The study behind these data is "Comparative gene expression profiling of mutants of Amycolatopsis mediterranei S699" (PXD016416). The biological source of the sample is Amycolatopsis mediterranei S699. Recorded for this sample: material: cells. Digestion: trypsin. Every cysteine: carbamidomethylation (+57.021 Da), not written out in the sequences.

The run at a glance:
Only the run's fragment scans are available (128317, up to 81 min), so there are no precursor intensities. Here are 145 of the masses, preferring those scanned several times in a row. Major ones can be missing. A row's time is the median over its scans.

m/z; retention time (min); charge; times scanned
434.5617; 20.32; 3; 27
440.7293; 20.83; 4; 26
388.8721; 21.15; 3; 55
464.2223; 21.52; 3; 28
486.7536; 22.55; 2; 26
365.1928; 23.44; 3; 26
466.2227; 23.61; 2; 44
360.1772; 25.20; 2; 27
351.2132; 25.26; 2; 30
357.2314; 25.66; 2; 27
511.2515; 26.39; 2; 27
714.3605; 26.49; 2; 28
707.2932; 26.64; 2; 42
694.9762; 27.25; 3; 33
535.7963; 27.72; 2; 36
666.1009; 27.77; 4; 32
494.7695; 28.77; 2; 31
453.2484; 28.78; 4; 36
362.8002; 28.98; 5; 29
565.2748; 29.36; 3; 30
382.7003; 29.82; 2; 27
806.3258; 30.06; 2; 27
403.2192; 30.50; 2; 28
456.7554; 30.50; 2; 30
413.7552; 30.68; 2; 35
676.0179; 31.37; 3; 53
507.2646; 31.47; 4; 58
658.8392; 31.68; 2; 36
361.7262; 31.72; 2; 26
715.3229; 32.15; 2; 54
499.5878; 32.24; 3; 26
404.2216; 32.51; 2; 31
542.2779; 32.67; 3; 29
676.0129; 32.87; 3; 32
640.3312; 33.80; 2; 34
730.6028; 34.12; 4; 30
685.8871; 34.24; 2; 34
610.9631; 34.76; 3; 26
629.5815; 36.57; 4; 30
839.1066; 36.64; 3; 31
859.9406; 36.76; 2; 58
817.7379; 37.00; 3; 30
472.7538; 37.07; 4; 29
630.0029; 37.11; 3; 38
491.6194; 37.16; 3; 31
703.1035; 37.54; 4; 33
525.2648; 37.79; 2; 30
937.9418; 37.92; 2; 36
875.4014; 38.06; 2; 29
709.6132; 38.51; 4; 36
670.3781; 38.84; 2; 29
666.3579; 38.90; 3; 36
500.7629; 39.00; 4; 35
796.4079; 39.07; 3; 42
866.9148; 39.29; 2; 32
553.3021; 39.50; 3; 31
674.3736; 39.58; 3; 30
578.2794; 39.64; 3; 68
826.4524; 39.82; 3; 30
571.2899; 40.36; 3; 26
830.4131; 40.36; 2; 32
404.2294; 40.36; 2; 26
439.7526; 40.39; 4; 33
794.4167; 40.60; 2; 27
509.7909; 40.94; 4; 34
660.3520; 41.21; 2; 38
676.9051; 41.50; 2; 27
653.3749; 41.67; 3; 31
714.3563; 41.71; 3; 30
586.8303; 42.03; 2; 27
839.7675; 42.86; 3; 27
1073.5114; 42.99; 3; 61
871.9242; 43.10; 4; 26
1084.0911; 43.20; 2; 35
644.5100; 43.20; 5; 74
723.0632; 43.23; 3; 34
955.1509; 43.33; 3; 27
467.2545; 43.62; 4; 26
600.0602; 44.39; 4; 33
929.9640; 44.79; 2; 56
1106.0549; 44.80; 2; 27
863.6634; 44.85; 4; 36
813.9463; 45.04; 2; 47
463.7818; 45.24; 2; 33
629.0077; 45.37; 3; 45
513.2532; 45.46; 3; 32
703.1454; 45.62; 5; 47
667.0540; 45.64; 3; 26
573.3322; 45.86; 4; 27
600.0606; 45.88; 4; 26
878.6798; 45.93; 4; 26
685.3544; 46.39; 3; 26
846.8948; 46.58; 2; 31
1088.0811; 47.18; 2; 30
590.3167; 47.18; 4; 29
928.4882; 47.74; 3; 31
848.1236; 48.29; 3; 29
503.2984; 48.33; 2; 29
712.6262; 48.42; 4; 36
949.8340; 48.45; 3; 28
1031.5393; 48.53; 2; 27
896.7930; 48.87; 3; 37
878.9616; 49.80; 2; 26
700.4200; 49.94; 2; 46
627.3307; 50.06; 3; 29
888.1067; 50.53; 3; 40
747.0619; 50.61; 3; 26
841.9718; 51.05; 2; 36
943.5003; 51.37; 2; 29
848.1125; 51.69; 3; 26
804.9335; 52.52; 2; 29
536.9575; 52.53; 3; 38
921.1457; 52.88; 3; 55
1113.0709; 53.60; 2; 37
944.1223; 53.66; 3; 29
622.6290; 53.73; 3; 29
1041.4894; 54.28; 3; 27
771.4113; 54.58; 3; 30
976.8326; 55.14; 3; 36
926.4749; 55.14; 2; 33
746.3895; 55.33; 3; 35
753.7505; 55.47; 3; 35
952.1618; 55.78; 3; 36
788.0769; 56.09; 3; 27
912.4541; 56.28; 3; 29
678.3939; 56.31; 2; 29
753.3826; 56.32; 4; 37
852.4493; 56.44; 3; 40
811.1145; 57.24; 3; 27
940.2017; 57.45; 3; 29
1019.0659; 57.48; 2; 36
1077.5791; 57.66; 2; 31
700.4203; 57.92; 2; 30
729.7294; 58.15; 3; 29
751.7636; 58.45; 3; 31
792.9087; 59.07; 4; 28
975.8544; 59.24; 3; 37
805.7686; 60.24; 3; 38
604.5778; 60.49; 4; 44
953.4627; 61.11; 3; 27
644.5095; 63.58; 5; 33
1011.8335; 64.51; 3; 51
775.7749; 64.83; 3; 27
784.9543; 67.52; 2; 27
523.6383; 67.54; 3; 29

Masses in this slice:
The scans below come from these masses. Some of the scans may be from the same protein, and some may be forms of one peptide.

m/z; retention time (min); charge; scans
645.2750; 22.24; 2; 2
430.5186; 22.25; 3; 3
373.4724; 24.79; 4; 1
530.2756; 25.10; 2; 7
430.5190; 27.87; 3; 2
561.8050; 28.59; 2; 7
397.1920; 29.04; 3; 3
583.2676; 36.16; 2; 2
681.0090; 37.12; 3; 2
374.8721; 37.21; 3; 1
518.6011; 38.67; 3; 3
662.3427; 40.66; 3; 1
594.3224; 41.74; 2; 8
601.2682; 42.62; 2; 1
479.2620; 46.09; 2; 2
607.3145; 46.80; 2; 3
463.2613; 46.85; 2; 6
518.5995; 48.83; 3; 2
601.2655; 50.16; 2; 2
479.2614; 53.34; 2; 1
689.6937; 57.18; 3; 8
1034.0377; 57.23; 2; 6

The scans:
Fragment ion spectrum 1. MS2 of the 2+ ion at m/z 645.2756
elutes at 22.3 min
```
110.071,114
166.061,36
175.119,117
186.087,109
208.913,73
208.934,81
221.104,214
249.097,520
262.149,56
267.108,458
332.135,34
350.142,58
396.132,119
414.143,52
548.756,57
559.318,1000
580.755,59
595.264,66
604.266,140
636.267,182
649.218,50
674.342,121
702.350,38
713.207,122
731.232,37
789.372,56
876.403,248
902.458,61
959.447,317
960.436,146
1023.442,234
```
Rank 1: EHM[Oxidation]SDDPSISR [high]
Fragment annotation:
175.12: y1
262.15: y2
559.32: y5
674.34: y6
789.37: y7
876.40: y8
1023.44: y9
580.76: y10²⁺
267.11: b2
414.14: b3
731.23: b6
959.45: y9-CH4SO
548.76: y10-CH4SO²⁺
249.10: b2-H2O
396.13: b3-H2O
636.27: precursor-H2O²⁺
110.07: immonium H

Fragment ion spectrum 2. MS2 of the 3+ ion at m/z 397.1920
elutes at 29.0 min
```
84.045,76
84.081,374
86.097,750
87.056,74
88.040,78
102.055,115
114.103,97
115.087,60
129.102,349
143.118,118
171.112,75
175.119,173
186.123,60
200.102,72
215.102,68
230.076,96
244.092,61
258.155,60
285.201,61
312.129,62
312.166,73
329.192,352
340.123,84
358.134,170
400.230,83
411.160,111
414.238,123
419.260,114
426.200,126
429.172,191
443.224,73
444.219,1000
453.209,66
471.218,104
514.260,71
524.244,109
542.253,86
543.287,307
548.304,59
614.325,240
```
Rank 1: DNIAAFGGDPGR [very low]
Fragment annotation:
175.12: y1
329.19: y3
444.22: y4
230.08: b2
312.17: y3-NH3
88.04: a1
86.10: immonium L/I
87.06: immonium N

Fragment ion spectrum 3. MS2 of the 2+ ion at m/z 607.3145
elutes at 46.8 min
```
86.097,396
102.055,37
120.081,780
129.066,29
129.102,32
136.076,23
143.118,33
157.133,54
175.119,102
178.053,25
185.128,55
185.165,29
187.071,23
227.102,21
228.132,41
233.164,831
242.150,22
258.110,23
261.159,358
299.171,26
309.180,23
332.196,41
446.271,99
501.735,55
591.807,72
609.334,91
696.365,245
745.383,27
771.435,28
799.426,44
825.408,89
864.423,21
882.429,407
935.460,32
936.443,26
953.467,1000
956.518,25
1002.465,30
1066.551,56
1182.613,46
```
Rank 1: FLAGESYGTLR [high]
Fragment annotation:
175.12: y1
446.27: y4
609.33: y5
696.37: y6
825.41: y7
882.43: y8
953.47: y9
1066.55: y10
261.16: b2
332.20: b3
864.42: y8-H2O
935.46: y9-H2O
936.44: y9-NH3
233.16: a2
129.07: internal-AG
157.13: internal-LA-CO
185.13: internal-LA
187.07: internal-GE
242.15: internal-LAG
258.11: internal-AGE
86.10: immonium L/I
102.06: immonium E
120.08: immonium F
136.08: immonium Y
Likely also present: INAIEVPEGAGPELEKR, 3+, precursor 608.00. Ions: b2 228.13, b3 299.17, y6 771.44, y9 956.52, y11 1182.61

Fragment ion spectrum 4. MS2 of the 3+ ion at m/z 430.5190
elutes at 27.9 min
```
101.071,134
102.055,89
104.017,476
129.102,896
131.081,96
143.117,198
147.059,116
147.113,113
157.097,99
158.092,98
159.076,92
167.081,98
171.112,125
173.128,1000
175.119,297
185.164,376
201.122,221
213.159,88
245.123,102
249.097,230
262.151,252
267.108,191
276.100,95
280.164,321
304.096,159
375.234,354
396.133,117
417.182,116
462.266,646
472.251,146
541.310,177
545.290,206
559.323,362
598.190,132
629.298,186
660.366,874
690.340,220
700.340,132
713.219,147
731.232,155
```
The same neutral mass as scan 1, in a different charge state, but 6 min later. Recurring here: scan 1's b2, b6, y1, y2 and y5.
Rank 1: EHM[Oxidation]SDDPSISR [high]
Fragment annotation:
175.12: y1
262.15: y2
375.23: y3
462.27: y4
559.32: y5
280.16: y5²⁺
267.11: b2
731.23: b6
158.09: y1-NH3
245.12: y2-NH3
541.31: y5-H2O
249.10: b2-H2O
396.13: b3-H2O
598.19: b5-H2O
713.22: b6-H2O
102.06: a1

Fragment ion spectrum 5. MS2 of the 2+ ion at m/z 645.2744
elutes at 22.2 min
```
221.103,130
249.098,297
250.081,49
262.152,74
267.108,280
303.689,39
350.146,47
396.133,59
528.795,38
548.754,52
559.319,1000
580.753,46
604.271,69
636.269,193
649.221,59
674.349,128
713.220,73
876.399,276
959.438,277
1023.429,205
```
Same neutral mass as scan 4, in a different charge state, but 6 min earlier. Recurring here: that scan's b2, y2 and y5.
Rank 1: EHM[Oxidation]SDDPSISR [high]
Fragment annotation:
262.15: y2
559.32: y5
674.35: y6
876.40: y8
1023.43: y9
580.75: y10²⁺
267.11: b2
959.44: y9-CH4SO
548.75: y10-CH4SO²⁺
249.10: b2-H2O
350.15: b3-CH4SO
396.13: b3-H2O
713.22: b6-H2O
636.27: precursor-H2O²⁺

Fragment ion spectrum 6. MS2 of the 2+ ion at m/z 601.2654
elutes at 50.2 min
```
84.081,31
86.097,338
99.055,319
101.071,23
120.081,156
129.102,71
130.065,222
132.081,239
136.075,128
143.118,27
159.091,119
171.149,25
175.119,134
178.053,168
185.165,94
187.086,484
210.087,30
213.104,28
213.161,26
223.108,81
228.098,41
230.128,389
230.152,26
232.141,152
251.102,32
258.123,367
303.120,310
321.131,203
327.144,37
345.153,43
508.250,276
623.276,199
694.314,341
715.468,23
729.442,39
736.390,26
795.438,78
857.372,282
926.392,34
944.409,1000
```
Rank 1: AWSYADFEGR [high]
Fragment annotation:
175.12: y1
232.14: y2
508.25: y4
623.28: y5
694.31: y6
857.37: y7
944.41: y8
258.12: b2
345.15: b3
926.39: y8-H2O
327.14: b3-H2O
230.13: a2
223.11: internal-SY-CO
251.10: internal-SY
120.08: immonium F
136.08: immonium Y
159.09: immonium W

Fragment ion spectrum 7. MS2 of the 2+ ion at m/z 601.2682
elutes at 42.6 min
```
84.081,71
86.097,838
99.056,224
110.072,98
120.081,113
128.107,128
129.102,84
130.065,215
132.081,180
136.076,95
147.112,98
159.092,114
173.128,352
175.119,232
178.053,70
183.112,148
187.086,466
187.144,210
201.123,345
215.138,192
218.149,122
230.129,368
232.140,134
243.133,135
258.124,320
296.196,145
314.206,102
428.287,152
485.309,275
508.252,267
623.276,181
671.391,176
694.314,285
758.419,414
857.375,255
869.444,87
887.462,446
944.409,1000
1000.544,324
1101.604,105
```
Same precursor as scan 6, but 8 min earlier. Recurring here: that scan's b2, y1, y2, y4, y5, y6, y7 and y8.
Rank 1: AWSYADFEGR [high]
Fragment annotation:
175.12: y1
232.14: y2
508.25: y4
623.28: y5
694.31: y6
857.38: y7
944.41: y8
258.12: b2
230.13: a2
120.08: immonium F
136.08: immonium Y
159.09: immonium W
Likely also present: VTIESWGPIAK, 2+, precursor 600.83. Ions: y1 147.11, b2 201.12, y2 218.15, b3 314.21, y4 428.29, y5 485.31, y7 758.42, y8 887.46, y9 1000.54

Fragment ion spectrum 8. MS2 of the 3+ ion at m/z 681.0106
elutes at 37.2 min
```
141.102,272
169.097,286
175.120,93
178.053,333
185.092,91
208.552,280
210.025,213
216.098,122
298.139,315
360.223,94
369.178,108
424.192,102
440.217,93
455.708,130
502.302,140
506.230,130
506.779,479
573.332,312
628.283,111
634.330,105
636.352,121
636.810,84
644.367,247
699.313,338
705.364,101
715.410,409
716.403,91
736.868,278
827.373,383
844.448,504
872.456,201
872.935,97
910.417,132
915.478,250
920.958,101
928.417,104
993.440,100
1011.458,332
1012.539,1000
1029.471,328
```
Rank 1: AGSAHGFAQTTPAEAAAAAAAAK [high]
Fragment annotation:
360.22: y4
502.30: y6
573.33: y7
644.37: y8
715.41: y9
844.45: y10
915.48: y11
1012.54: y12
506.78: y12²⁺
216.10: b3
424.19: b5
628.28: b7
699.31: b8
827.37: b9
928.42: b10
1029.47: b11
910.42: b10-H2O
455.71: b10-H2O²⁺
1011.46: b11-H2O
506.23: b11-H2O²⁺
141.10: internal-PA-CO
169.10: internal-PA
298.14: internal-PAE
369.18: internal-PAEA

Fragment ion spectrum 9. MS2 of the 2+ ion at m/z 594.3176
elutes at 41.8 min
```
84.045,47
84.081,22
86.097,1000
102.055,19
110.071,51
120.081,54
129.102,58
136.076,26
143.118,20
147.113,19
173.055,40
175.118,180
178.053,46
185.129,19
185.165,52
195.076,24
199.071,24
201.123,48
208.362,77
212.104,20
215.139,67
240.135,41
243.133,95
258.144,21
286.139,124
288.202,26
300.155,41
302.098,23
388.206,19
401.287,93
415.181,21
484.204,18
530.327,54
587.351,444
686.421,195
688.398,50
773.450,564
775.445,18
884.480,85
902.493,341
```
Rank 1: GDIESVGEIIR [high]
Fragment annotation:
175.12: y1
288.20: y2
401.29: y3
530.33: y4
587.35: y5
686.42: y6
773.45: y7
902.49: y8
173.06: b2
286.14: b3
415.18: b4
884.48: y8-H2O
484.20: b5-H2O
258.14: a3
215.14: internal-IE-CO
243.13: internal-IE
300.16: internal-GEI
84.05: immonium E-H2O
86.10: immonium L/I
102.06: immonium E

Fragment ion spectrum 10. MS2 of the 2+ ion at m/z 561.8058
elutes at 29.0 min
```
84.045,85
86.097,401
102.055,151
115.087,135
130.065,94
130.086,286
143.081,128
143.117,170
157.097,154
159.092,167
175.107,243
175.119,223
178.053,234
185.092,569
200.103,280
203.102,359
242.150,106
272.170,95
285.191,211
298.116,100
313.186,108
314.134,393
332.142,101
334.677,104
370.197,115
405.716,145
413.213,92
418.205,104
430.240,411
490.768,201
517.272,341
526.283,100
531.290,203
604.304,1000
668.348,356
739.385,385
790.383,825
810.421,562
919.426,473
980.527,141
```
Rank 1: AAGLAAHLQDR [high]
Fragment annotation:
175.12: y1
418.21: y3
531.29: y4
668.35: y5
334.68: y5²⁺
739.39: y6
370.20: y6²⁺
810.42: y7
405.72: y7²⁺
980.53: y9
490.77: y9²⁺
526.28: y10²⁺
143.08: b2
200.10: b3
313.19: b4
115.09: a2
285.19: a4
242.15: internal-AGL
84.05: immonium Q-NH3
86.10: immonium L/I
Likely also present: TTEWSSPTGR, 2+, precursor 561.26. Ions: b2 203.10, b3 332.14, y4 430.24, y5 517.27, y6 604.30, y7 790.38, y8 919.43

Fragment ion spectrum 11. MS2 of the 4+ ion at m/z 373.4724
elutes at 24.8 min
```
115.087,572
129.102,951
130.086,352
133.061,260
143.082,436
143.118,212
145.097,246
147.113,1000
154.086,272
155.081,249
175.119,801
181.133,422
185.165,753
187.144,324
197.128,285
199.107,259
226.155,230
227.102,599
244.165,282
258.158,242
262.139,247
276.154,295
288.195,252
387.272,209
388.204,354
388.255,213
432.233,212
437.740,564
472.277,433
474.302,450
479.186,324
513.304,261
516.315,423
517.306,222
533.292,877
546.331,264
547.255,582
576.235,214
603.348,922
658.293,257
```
Rank 1: ATLGPKPGQKPTAPK [fairly high]
Fragment annotation:
147.11: y1
244.17: y2
513.30: y5
603.35: y12²⁺
129.10: y1-H2O
130.09: y1-NH3
226.16: y2-H2O
517.31: y10-H2O²⁺
155.08: b2-H2O
145.10: a2

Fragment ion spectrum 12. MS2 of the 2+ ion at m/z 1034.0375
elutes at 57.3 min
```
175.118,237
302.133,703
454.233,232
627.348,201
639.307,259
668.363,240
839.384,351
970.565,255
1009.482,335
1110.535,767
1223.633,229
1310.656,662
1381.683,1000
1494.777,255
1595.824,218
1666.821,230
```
Rank 1: TEAVATLASLTGLAESYVDR [high]
Fragment annotation:
175.12: y1
639.31: y5
839.38: y7
1009.48: y9
1110.54: y10
1223.63: y11
1310.66: y12
1381.68: y13
1494.78: y14
1595.82: y15
302.13: b3
454.23: b5-H2O
668.36: b7-H2O

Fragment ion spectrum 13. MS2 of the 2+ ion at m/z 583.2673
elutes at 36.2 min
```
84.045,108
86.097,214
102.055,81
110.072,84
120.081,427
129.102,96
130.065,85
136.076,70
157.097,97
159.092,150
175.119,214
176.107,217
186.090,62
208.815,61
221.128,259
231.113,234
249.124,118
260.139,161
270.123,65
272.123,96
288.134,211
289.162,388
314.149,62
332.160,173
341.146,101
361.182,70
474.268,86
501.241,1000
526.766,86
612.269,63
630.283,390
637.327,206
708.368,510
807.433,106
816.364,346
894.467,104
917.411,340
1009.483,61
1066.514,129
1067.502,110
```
Rank 1: FTTWEPDGGR [high]
Fragment annotation:
175.12: y1
289.16: y3
501.24: y5
630.28: y6
816.36: y7
917.41: y8
249.12: b2
612.27: y6-H2O
231.11: b2-H2O
332.16: b3-H2O
221.13: a2
260.14: internal-TW-CO
270.12: internal-TW-H2O
288.13: internal-TW
84.05: immonium E-H2O
102.06: immonium E
120.08: immonium F
159.09: immonium W
Likely also present: VGDSVAYLADR, 2+, precursor 583.29. Ions: b2 157.10, b3 272.12, y3 361.18, y4 474.27, y5 637.33, y6 708.37, y7 807.43, y8 894.47, y10 1066.51

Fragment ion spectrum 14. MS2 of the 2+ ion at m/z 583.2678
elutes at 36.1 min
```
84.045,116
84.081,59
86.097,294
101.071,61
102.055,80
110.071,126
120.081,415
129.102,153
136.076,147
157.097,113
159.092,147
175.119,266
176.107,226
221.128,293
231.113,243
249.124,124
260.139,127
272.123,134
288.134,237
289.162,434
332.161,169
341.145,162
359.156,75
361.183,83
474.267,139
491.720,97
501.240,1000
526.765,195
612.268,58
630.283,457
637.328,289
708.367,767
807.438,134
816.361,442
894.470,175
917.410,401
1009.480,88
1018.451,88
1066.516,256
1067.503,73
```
The same precursor as scan 13 and at about the same time. Shared peaks include that scan's b2, y1, y3, y5, y6, y7 and y8.
Rank 1: FTTWEPDGGR [high]
Fragment annotation:
175.12: y1
289.16: y3
501.24: y5
630.28: y6
816.36: y7
917.41: y8
1018.45: y9
249.12: b2
612.27: y6-H2O
231.11: b2-H2O
332.16: b3-H2O
221.13: a2
260.14: internal-TW-CO
288.13: internal-TW
84.05: immonium E-H2O
102.06: immonium E
120.08: immonium F
159.09: immonium W
Likely also present: VGDSVAYLADR, 2+, precursor 583.29. Ions: b2 157.10, b3 272.12, b4 359.16, y3 361.18, y4 474.27, y5 637.33, y6 708.37, y7 807.44, y8 894.47, y10 1066.52

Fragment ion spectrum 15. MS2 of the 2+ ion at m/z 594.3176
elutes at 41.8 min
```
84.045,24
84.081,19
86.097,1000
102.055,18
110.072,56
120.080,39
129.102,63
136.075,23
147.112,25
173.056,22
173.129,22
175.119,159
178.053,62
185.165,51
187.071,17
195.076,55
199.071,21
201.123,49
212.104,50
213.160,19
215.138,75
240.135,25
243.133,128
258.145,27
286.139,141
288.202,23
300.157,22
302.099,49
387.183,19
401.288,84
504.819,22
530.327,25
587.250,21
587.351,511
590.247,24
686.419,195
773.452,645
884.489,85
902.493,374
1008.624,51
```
Same precursor as scan 9 and at about the same time. Recurring here: that scan's y1, y2, y3, y4, y5, y6, y7 and y8.
Rank 1: GDIESVGEIIR [high]
Fragment annotation:
175.12: y1
288.20: y2
401.29: y3
530.33: y4
587.35: y5
686.42: y6
773.45: y7
902.49: y8
173.06: b2
286.14: b3
884.49: y8-H2O
258.15: a3
187.07: internal-GE
215.14: internal-IE-CO
243.13: internal-IE
300.16: internal-GEI
84.05: immonium E-H2O
86.10: immonium L/I
102.06: immonium E

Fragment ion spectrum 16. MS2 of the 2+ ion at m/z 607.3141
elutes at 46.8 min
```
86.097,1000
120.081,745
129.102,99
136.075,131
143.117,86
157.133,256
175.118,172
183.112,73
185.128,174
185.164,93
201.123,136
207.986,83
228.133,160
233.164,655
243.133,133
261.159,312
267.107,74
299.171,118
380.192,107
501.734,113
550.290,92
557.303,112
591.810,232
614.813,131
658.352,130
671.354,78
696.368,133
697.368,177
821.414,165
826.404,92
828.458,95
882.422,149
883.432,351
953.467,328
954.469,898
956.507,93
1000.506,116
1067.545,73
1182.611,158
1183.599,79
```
Same precursor as scan 3 and at about the same time. The peaks in common include scan 3's b2, y1, y6, y8 and y9.
Rank 1: FLAGESYGTLR [fairly high]
Fragment annotation:
175.12: y1
696.37: y6
882.42: y8
953.47: y9
261.16: b2
233.16: a2
157.13: internal-LA-CO
185.13: internal-LA
86.10: immonium L/I
120.08: immonium F
136.08: immonium Y
Likely also present: INAIEVPEGAGPELEKR, 3+, precursor 608.00. Ions: b2 228.13, b3 299.17, y7 828.46, y9 956.51, y11 1182.61

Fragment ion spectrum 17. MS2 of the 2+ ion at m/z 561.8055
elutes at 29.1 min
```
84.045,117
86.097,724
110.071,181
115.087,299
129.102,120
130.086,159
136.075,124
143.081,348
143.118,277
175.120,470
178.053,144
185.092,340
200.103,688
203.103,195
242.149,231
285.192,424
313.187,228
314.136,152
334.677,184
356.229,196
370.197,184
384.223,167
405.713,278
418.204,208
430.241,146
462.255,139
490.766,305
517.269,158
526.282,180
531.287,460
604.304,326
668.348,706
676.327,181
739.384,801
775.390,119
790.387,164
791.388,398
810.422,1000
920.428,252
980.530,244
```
The same precursor as scan 10 and at about the same time. Shared peaks include that scan's y5²⁺, y6, y6²⁺, y7, y7²⁺, y9, y9²⁺ and y10²⁺.
Rank 1: AAGLAAHLQDR [high]
Fragment annotation:
175.12: y1
418.20: y3
531.29: y4
668.35: y5
334.68: y5²⁺
739.38: y6
370.20: y6²⁺
810.42: y7
405.71: y7²⁺
462.26: y8²⁺
980.53: y9
490.77: y9²⁺
526.28: y10²⁺
143.08: b2
200.10: b3
313.19: b4
384.22: b5
115.09: a2
285.19: a4
356.23: a5
242.15: internal-LQ
84.05: immonium Q-NH3
86.10: immonium L/I
110.07: immonium H
Likely also present: TTEWSSPTGR, 2+, precursor 561.26. Ions: b2 203.10, y4 430.24, y5 517.27, y6 604.30, y7 790.39

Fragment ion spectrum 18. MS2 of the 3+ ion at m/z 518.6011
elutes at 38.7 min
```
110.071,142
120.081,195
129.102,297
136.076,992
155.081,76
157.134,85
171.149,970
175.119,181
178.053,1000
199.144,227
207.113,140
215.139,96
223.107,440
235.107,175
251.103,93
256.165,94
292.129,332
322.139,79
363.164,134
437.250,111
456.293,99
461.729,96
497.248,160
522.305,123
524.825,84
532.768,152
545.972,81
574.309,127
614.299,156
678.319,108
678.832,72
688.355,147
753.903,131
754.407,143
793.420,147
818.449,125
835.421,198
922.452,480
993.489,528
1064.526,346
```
Rank 1: VVGAYAASFNHYVR [high]
Fragment annotation:
175.12: y1
437.25: y3
574.31: y4
688.36: y5
835.42: y6
922.45: y7
461.73: y7²⁺
993.49: y8
497.25: y8²⁺
1064.53: y9
532.77: y9²⁺
614.30: y10²⁺
199.14: b2
256.17: b3
171.15: a2
207.11: internal-AY-CO
235.11: internal-AY
292.13: internal-GAY
363.16: internal-GAYA
110.07: immonium H
120.08: immonium F
136.08: immonium Y

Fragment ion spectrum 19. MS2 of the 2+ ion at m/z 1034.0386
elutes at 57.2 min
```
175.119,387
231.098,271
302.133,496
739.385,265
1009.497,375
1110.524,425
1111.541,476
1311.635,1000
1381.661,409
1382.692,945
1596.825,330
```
The same precursor as scan 12 and at about the same time. Shared peaks include scan 12's b3, y1 and y9.
Rank 1: TEAVATLASLTGLAESYVDR [fairly high]
Fragment annotation:
175.12: y1
1009.50: y9
231.10: b2
302.13: b3

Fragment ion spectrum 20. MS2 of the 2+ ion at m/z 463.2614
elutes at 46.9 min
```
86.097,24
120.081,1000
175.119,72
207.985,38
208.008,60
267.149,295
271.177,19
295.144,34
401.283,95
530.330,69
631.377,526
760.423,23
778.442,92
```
Rank 1: FFTELLR [high]
Fragment annotation:
175.12: y1
401.28: y3
530.33: y4
631.38: y5
778.44: y6
295.14: b2
271.18: y2-NH3
267.15: a2
86.10: immonium L/I
120.08: immonium F

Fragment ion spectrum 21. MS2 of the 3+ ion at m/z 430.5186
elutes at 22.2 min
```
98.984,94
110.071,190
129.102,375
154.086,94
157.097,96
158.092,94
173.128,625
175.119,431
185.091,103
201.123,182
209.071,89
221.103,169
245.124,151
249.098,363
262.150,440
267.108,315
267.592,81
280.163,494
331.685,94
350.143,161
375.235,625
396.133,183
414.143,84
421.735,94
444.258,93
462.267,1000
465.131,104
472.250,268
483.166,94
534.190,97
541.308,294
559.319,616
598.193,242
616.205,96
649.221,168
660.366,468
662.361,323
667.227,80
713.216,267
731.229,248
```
The same neutral mass as scan 5, in a different charge state and at about the same time. Shared peaks include that scan's b2, y2 and y5.
Rank 1: EHM[Oxidation]SDDPSISR [high]
Fragment annotation:
175.12: y1
262.15: y2
375.24: y3
462.27: y4
559.32: y5
280.16: y5²⁺
267.11: b2
414.14: b3
616.21: b5
731.23: b6
158.09: y1-NH3
245.12: y2-NH3
444.26: y4-H2O
541.31: y5-H2O
249.10: b2-H2O
350.14: b3-CH4SO
396.13: b3-H2O
483.17: b4-H2O
598.19: b5-H2O
667.23: b6-CH4SO
713.22: b6-H2O
157.10: internal-PS-CO
173.13: internal-SI-CO
185.09: internal-PS
201.12: internal-SI
465.13: internal-M[Oxidation]SDD
110.07: immonium H

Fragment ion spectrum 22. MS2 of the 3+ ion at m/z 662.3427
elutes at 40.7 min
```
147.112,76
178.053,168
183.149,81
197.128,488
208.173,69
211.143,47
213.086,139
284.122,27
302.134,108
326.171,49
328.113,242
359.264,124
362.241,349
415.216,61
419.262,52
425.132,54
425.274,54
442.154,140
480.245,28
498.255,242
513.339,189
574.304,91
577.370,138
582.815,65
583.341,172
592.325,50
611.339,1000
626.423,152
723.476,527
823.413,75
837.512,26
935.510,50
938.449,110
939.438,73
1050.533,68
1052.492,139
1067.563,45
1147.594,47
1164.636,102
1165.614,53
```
Rank 1: no peptide assigned

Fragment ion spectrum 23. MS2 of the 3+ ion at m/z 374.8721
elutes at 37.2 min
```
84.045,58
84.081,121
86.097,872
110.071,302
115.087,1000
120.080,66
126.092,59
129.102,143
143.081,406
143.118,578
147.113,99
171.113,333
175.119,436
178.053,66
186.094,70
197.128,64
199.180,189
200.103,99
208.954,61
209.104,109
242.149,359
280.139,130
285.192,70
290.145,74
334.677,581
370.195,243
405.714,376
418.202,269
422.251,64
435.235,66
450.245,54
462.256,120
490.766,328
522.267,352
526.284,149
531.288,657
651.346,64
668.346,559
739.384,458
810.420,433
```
The same neutral mass as scan 17, at another charge, but 8 min later. Recurring here: scan 17's y5²⁺, y6, y6²⁺, y7, y7²⁺, y8²⁺, y9²⁺ and y10²⁺.
Rank 1: AAGLAAHLQDR [high]
Fragment annotation:
175.12: y1
290.15: y2
418.20: y3
531.29: y4
668.35: y5
334.68: y5²⁺
739.38: y6
370.20: y6²⁺
810.42: y7
405.71: y7²⁺
462.26: y8²⁺
490.77: y9²⁺
526.28: y10²⁺
143.08: b2
200.10: b3
115.09: a2
143.12: internal-GL-CO
171.11: internal-GL
209.10: internal-AH
242.15: internal-LQ
280.14: internal-AAH
450.25: internal-AHLQ
84.05: immonium Q-NH3
86.10: immonium L/I
110.07: immonium H

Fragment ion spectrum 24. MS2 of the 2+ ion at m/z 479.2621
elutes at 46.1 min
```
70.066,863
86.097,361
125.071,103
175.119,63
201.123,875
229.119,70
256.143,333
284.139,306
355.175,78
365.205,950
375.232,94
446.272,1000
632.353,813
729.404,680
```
Rank 1: DLPWALSR [high]
Fragment annotation:
175.12: y1
375.23: y3
446.27: y4
632.35: y5
729.40: y6
365.21: y6²⁺
229.12: b2
201.12: a2
256.14: internal-PW-CO
284.14: internal-PW
355.18: internal-PWA
70.07: immonium P
86.10: immonium L/I

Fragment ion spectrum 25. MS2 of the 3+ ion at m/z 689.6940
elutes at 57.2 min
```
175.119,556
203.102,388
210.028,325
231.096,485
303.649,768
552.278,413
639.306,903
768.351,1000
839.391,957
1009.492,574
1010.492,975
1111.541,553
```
Same neutral mass as scan 12, in a different charge state and at about the same time. Shared peaks include that scan's y1, y5, y7 and y9.
Rank 1: TEAVATLASLTGLAESYVDR [fairly high]
Fragment annotation:
175.12: y1
552.28: y4
639.31: y5
768.35: y6
839.39: y7
1009.49: y9
231.10: b2
203.10: a2

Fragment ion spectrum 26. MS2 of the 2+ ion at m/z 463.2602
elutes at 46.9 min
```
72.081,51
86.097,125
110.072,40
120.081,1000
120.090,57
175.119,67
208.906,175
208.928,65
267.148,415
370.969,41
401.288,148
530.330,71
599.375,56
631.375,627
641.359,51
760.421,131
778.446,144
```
The same precursor as scan 20 and at about the same time. Shared peaks include that scan's y1, y3, y4, y5 and y6.
Rank 1: FFTELLR [high]
Fragment annotation:
175.12: y1
401.29: y3
530.33: y4
631.38: y5
778.45: y6
267.15: a2
86.10: immonium L/I
120.08: immonium F

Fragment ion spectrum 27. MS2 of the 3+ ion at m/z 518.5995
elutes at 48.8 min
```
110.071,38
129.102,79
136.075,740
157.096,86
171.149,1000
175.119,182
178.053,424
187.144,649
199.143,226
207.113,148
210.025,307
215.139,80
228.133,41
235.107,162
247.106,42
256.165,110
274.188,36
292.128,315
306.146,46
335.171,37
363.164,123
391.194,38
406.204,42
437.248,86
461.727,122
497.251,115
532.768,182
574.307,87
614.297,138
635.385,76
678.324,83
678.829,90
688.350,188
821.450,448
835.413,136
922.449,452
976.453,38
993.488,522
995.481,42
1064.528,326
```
Same precursor as scan 18, but 10 min later. Shared peaks include that scan's y6, y7, y7²⁺, y8, y8²⁺, y9, y9²⁺ and y10²⁺.
Rank 1: VVGAYAASFNHYVR [high]
Fragment annotation:
175.12: y1
274.19: y2
437.25: y3
574.31: y4
688.35: y5
835.41: y6
922.45: y7
461.73: y7²⁺
993.49: y8
497.25: y8²⁺
1064.53: y9
532.77: y9²⁺
614.30: y10²⁺
678.32: y12²⁺
199.14: b2
256.17: b3
976.45: y8-NH3
171.15: a2
129.10: internal-VG-CO
157.10: internal-VG
207.11: internal-AY-CO
228.13: internal-VGA
235.11: internal-AY
292.13: internal-GAY
306.15: internal-AYA
363.16: internal-GAYA
391.19: internal-VGAY
110.07: immonium H
136.08: immonium Y
678.83: y12²⁺ 13C

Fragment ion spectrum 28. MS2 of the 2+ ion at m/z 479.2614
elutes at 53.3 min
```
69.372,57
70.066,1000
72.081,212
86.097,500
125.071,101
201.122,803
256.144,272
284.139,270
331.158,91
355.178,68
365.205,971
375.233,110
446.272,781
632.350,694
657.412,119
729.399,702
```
Same precursor as scan 24, but 7 min later. Shared peaks include scan 24's y3, y4, y5, y6 and y6²⁺.
Rank 1: DLPWALSR [high]
Fragment annotation:
375.23: y3
446.27: y4
632.35: y5
729.40: y6
365.21: y6²⁺
201.12: a2
256.14: internal-PW-CO
284.14: internal-PW
355.18: internal-PWA
70.07: immonium P
86.10: immonium L/I

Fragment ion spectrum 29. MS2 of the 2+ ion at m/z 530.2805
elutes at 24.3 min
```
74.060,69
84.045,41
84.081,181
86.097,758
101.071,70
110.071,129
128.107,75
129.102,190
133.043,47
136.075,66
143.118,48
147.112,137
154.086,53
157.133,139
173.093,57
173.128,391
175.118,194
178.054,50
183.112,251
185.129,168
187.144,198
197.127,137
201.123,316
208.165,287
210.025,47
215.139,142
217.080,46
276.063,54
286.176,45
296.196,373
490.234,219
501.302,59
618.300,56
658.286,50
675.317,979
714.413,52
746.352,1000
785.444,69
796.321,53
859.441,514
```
Rank 1: VTLAGQSNGGR [high]
Fragment annotation:
175.12: y1
490.23: y5
618.30: y6
675.32: y7
746.35: y8
859.44: y9
201.12: b2
658.29: y7-NH3
183.11: b2-H2O
296.20: b3-H2O
173.13: a2
157.13: internal-LA-CO
185.13: internal-LA
187.14: internal-TL-CO
197.13: internal-TL-H2O
215.14: internal-TL
286.18: internal-TLA
74.06: immonium T
84.05: immonium Q-NH3
86.10: immonium L/I
101.07: immonium Q

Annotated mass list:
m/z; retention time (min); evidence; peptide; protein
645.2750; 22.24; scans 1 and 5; EHM[Oxidation]SDDPSISR; Peptidase S10, serine carboxypeptidase (A0A9R0P5T1)
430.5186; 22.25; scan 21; EHM[Oxidation]SDDPSISR; Peptidase S10, serine carboxypeptidase (A0A9R0P5T1)
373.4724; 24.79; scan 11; ATLGPKPGQKPTAPK; Membrane protein insertase YidC (A0A9R0P8M1)
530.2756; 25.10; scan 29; VTLAGQSNGGR; Carboxylesterase type B (A0A9R0UB66)
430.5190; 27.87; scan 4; EHM[Oxidation]SDDPSISR; Peptidase S10, serine carboxypeptidase (A0A9R0P5T1)
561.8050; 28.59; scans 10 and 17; AAGLAAHLQDR; Peptidase S10, serine carboxypeptidase (A0A9R0P5T1)
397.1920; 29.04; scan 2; DNIAAFGGDPGR (only a guess); Carboxylesterase type B (A0A9R0UB66), if the peptide is right
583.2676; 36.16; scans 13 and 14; FTTWEPDGGR; Peptidase S10, serine carboxypeptidase (A0A9R0P5T1)
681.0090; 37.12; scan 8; AGSAHGFAQTTPAEAAAAAAAAK; Membrane protein insertase YidC (A0A9R0P8M1)
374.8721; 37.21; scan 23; AAGLAAHLQDR; Peptidase S10, serine carboxypeptidase (A0A9R0P5T1)
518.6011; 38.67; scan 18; VVGAYAASFNHYVR; Peptidase S10, serine carboxypeptidase (A0A9R0P5T1)
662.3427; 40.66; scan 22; unassigned; -
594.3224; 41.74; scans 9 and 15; GDIESVGEIIR; Peptidase S10, serine carboxypeptidase (A0A9R0P5T1)
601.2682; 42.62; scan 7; AWSYADFEGR; Peptidase S10, serine carboxypeptidase (A0A9R0P5T1)
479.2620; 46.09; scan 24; DLPWALSR; Peptidase S10, serine carboxypeptidase (A0A9R0P5T1)
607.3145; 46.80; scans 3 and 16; FLAGESYGTLR; Peptidase S10, serine carboxypeptidase (A0A9R0P5T1)
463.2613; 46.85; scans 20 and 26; FFTELLR; Peptidase S10, serine carboxypeptidase (A0A9R0P5T1)
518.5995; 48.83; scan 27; VVGAYAASFNHYVR; Peptidase S10, serine carboxypeptidase (A0A9R0P5T1)
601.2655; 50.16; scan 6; AWSYADFEGR; Peptidase S10, serine carboxypeptidase (A0A9R0P5T1)
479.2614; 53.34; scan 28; DLPWALSR; Peptidase S10, serine carboxypeptidase (A0A9R0P5T1)
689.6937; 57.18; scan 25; TEAVATLASLTGLAESYVDR; Peptidase S10, serine carboxypeptidase (A0A9R0P5T1)
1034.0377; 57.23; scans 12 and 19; TEAVATLASLTGLAESYVDR; Peptidase S10, serine carboxypeptidase (A0A9R0P5T1)

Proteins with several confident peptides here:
- Scans 1, 3, 4, 5, 6, 7, 9, 10, 12, 13, 14, 15, 16, 17, 18, 19, 20, 21, 23, 24, 25, 26, 27 and 28: 10 peptides of Peptidase S10, serine carboxypeptidase (RAM_42055, A0A9R0P5T1). These scans cover residues 169-179, 193-214, 280-287, 297-316, 326-332, 345-379 and 400-409 of its 497 residues.
- Scans 8 and 11: 2 peptides of Membrane protein insertase YidC (RAM_48015, A0A9R0P8M1). These scans cover residues 278-292 and 317-339 of its 384 residues.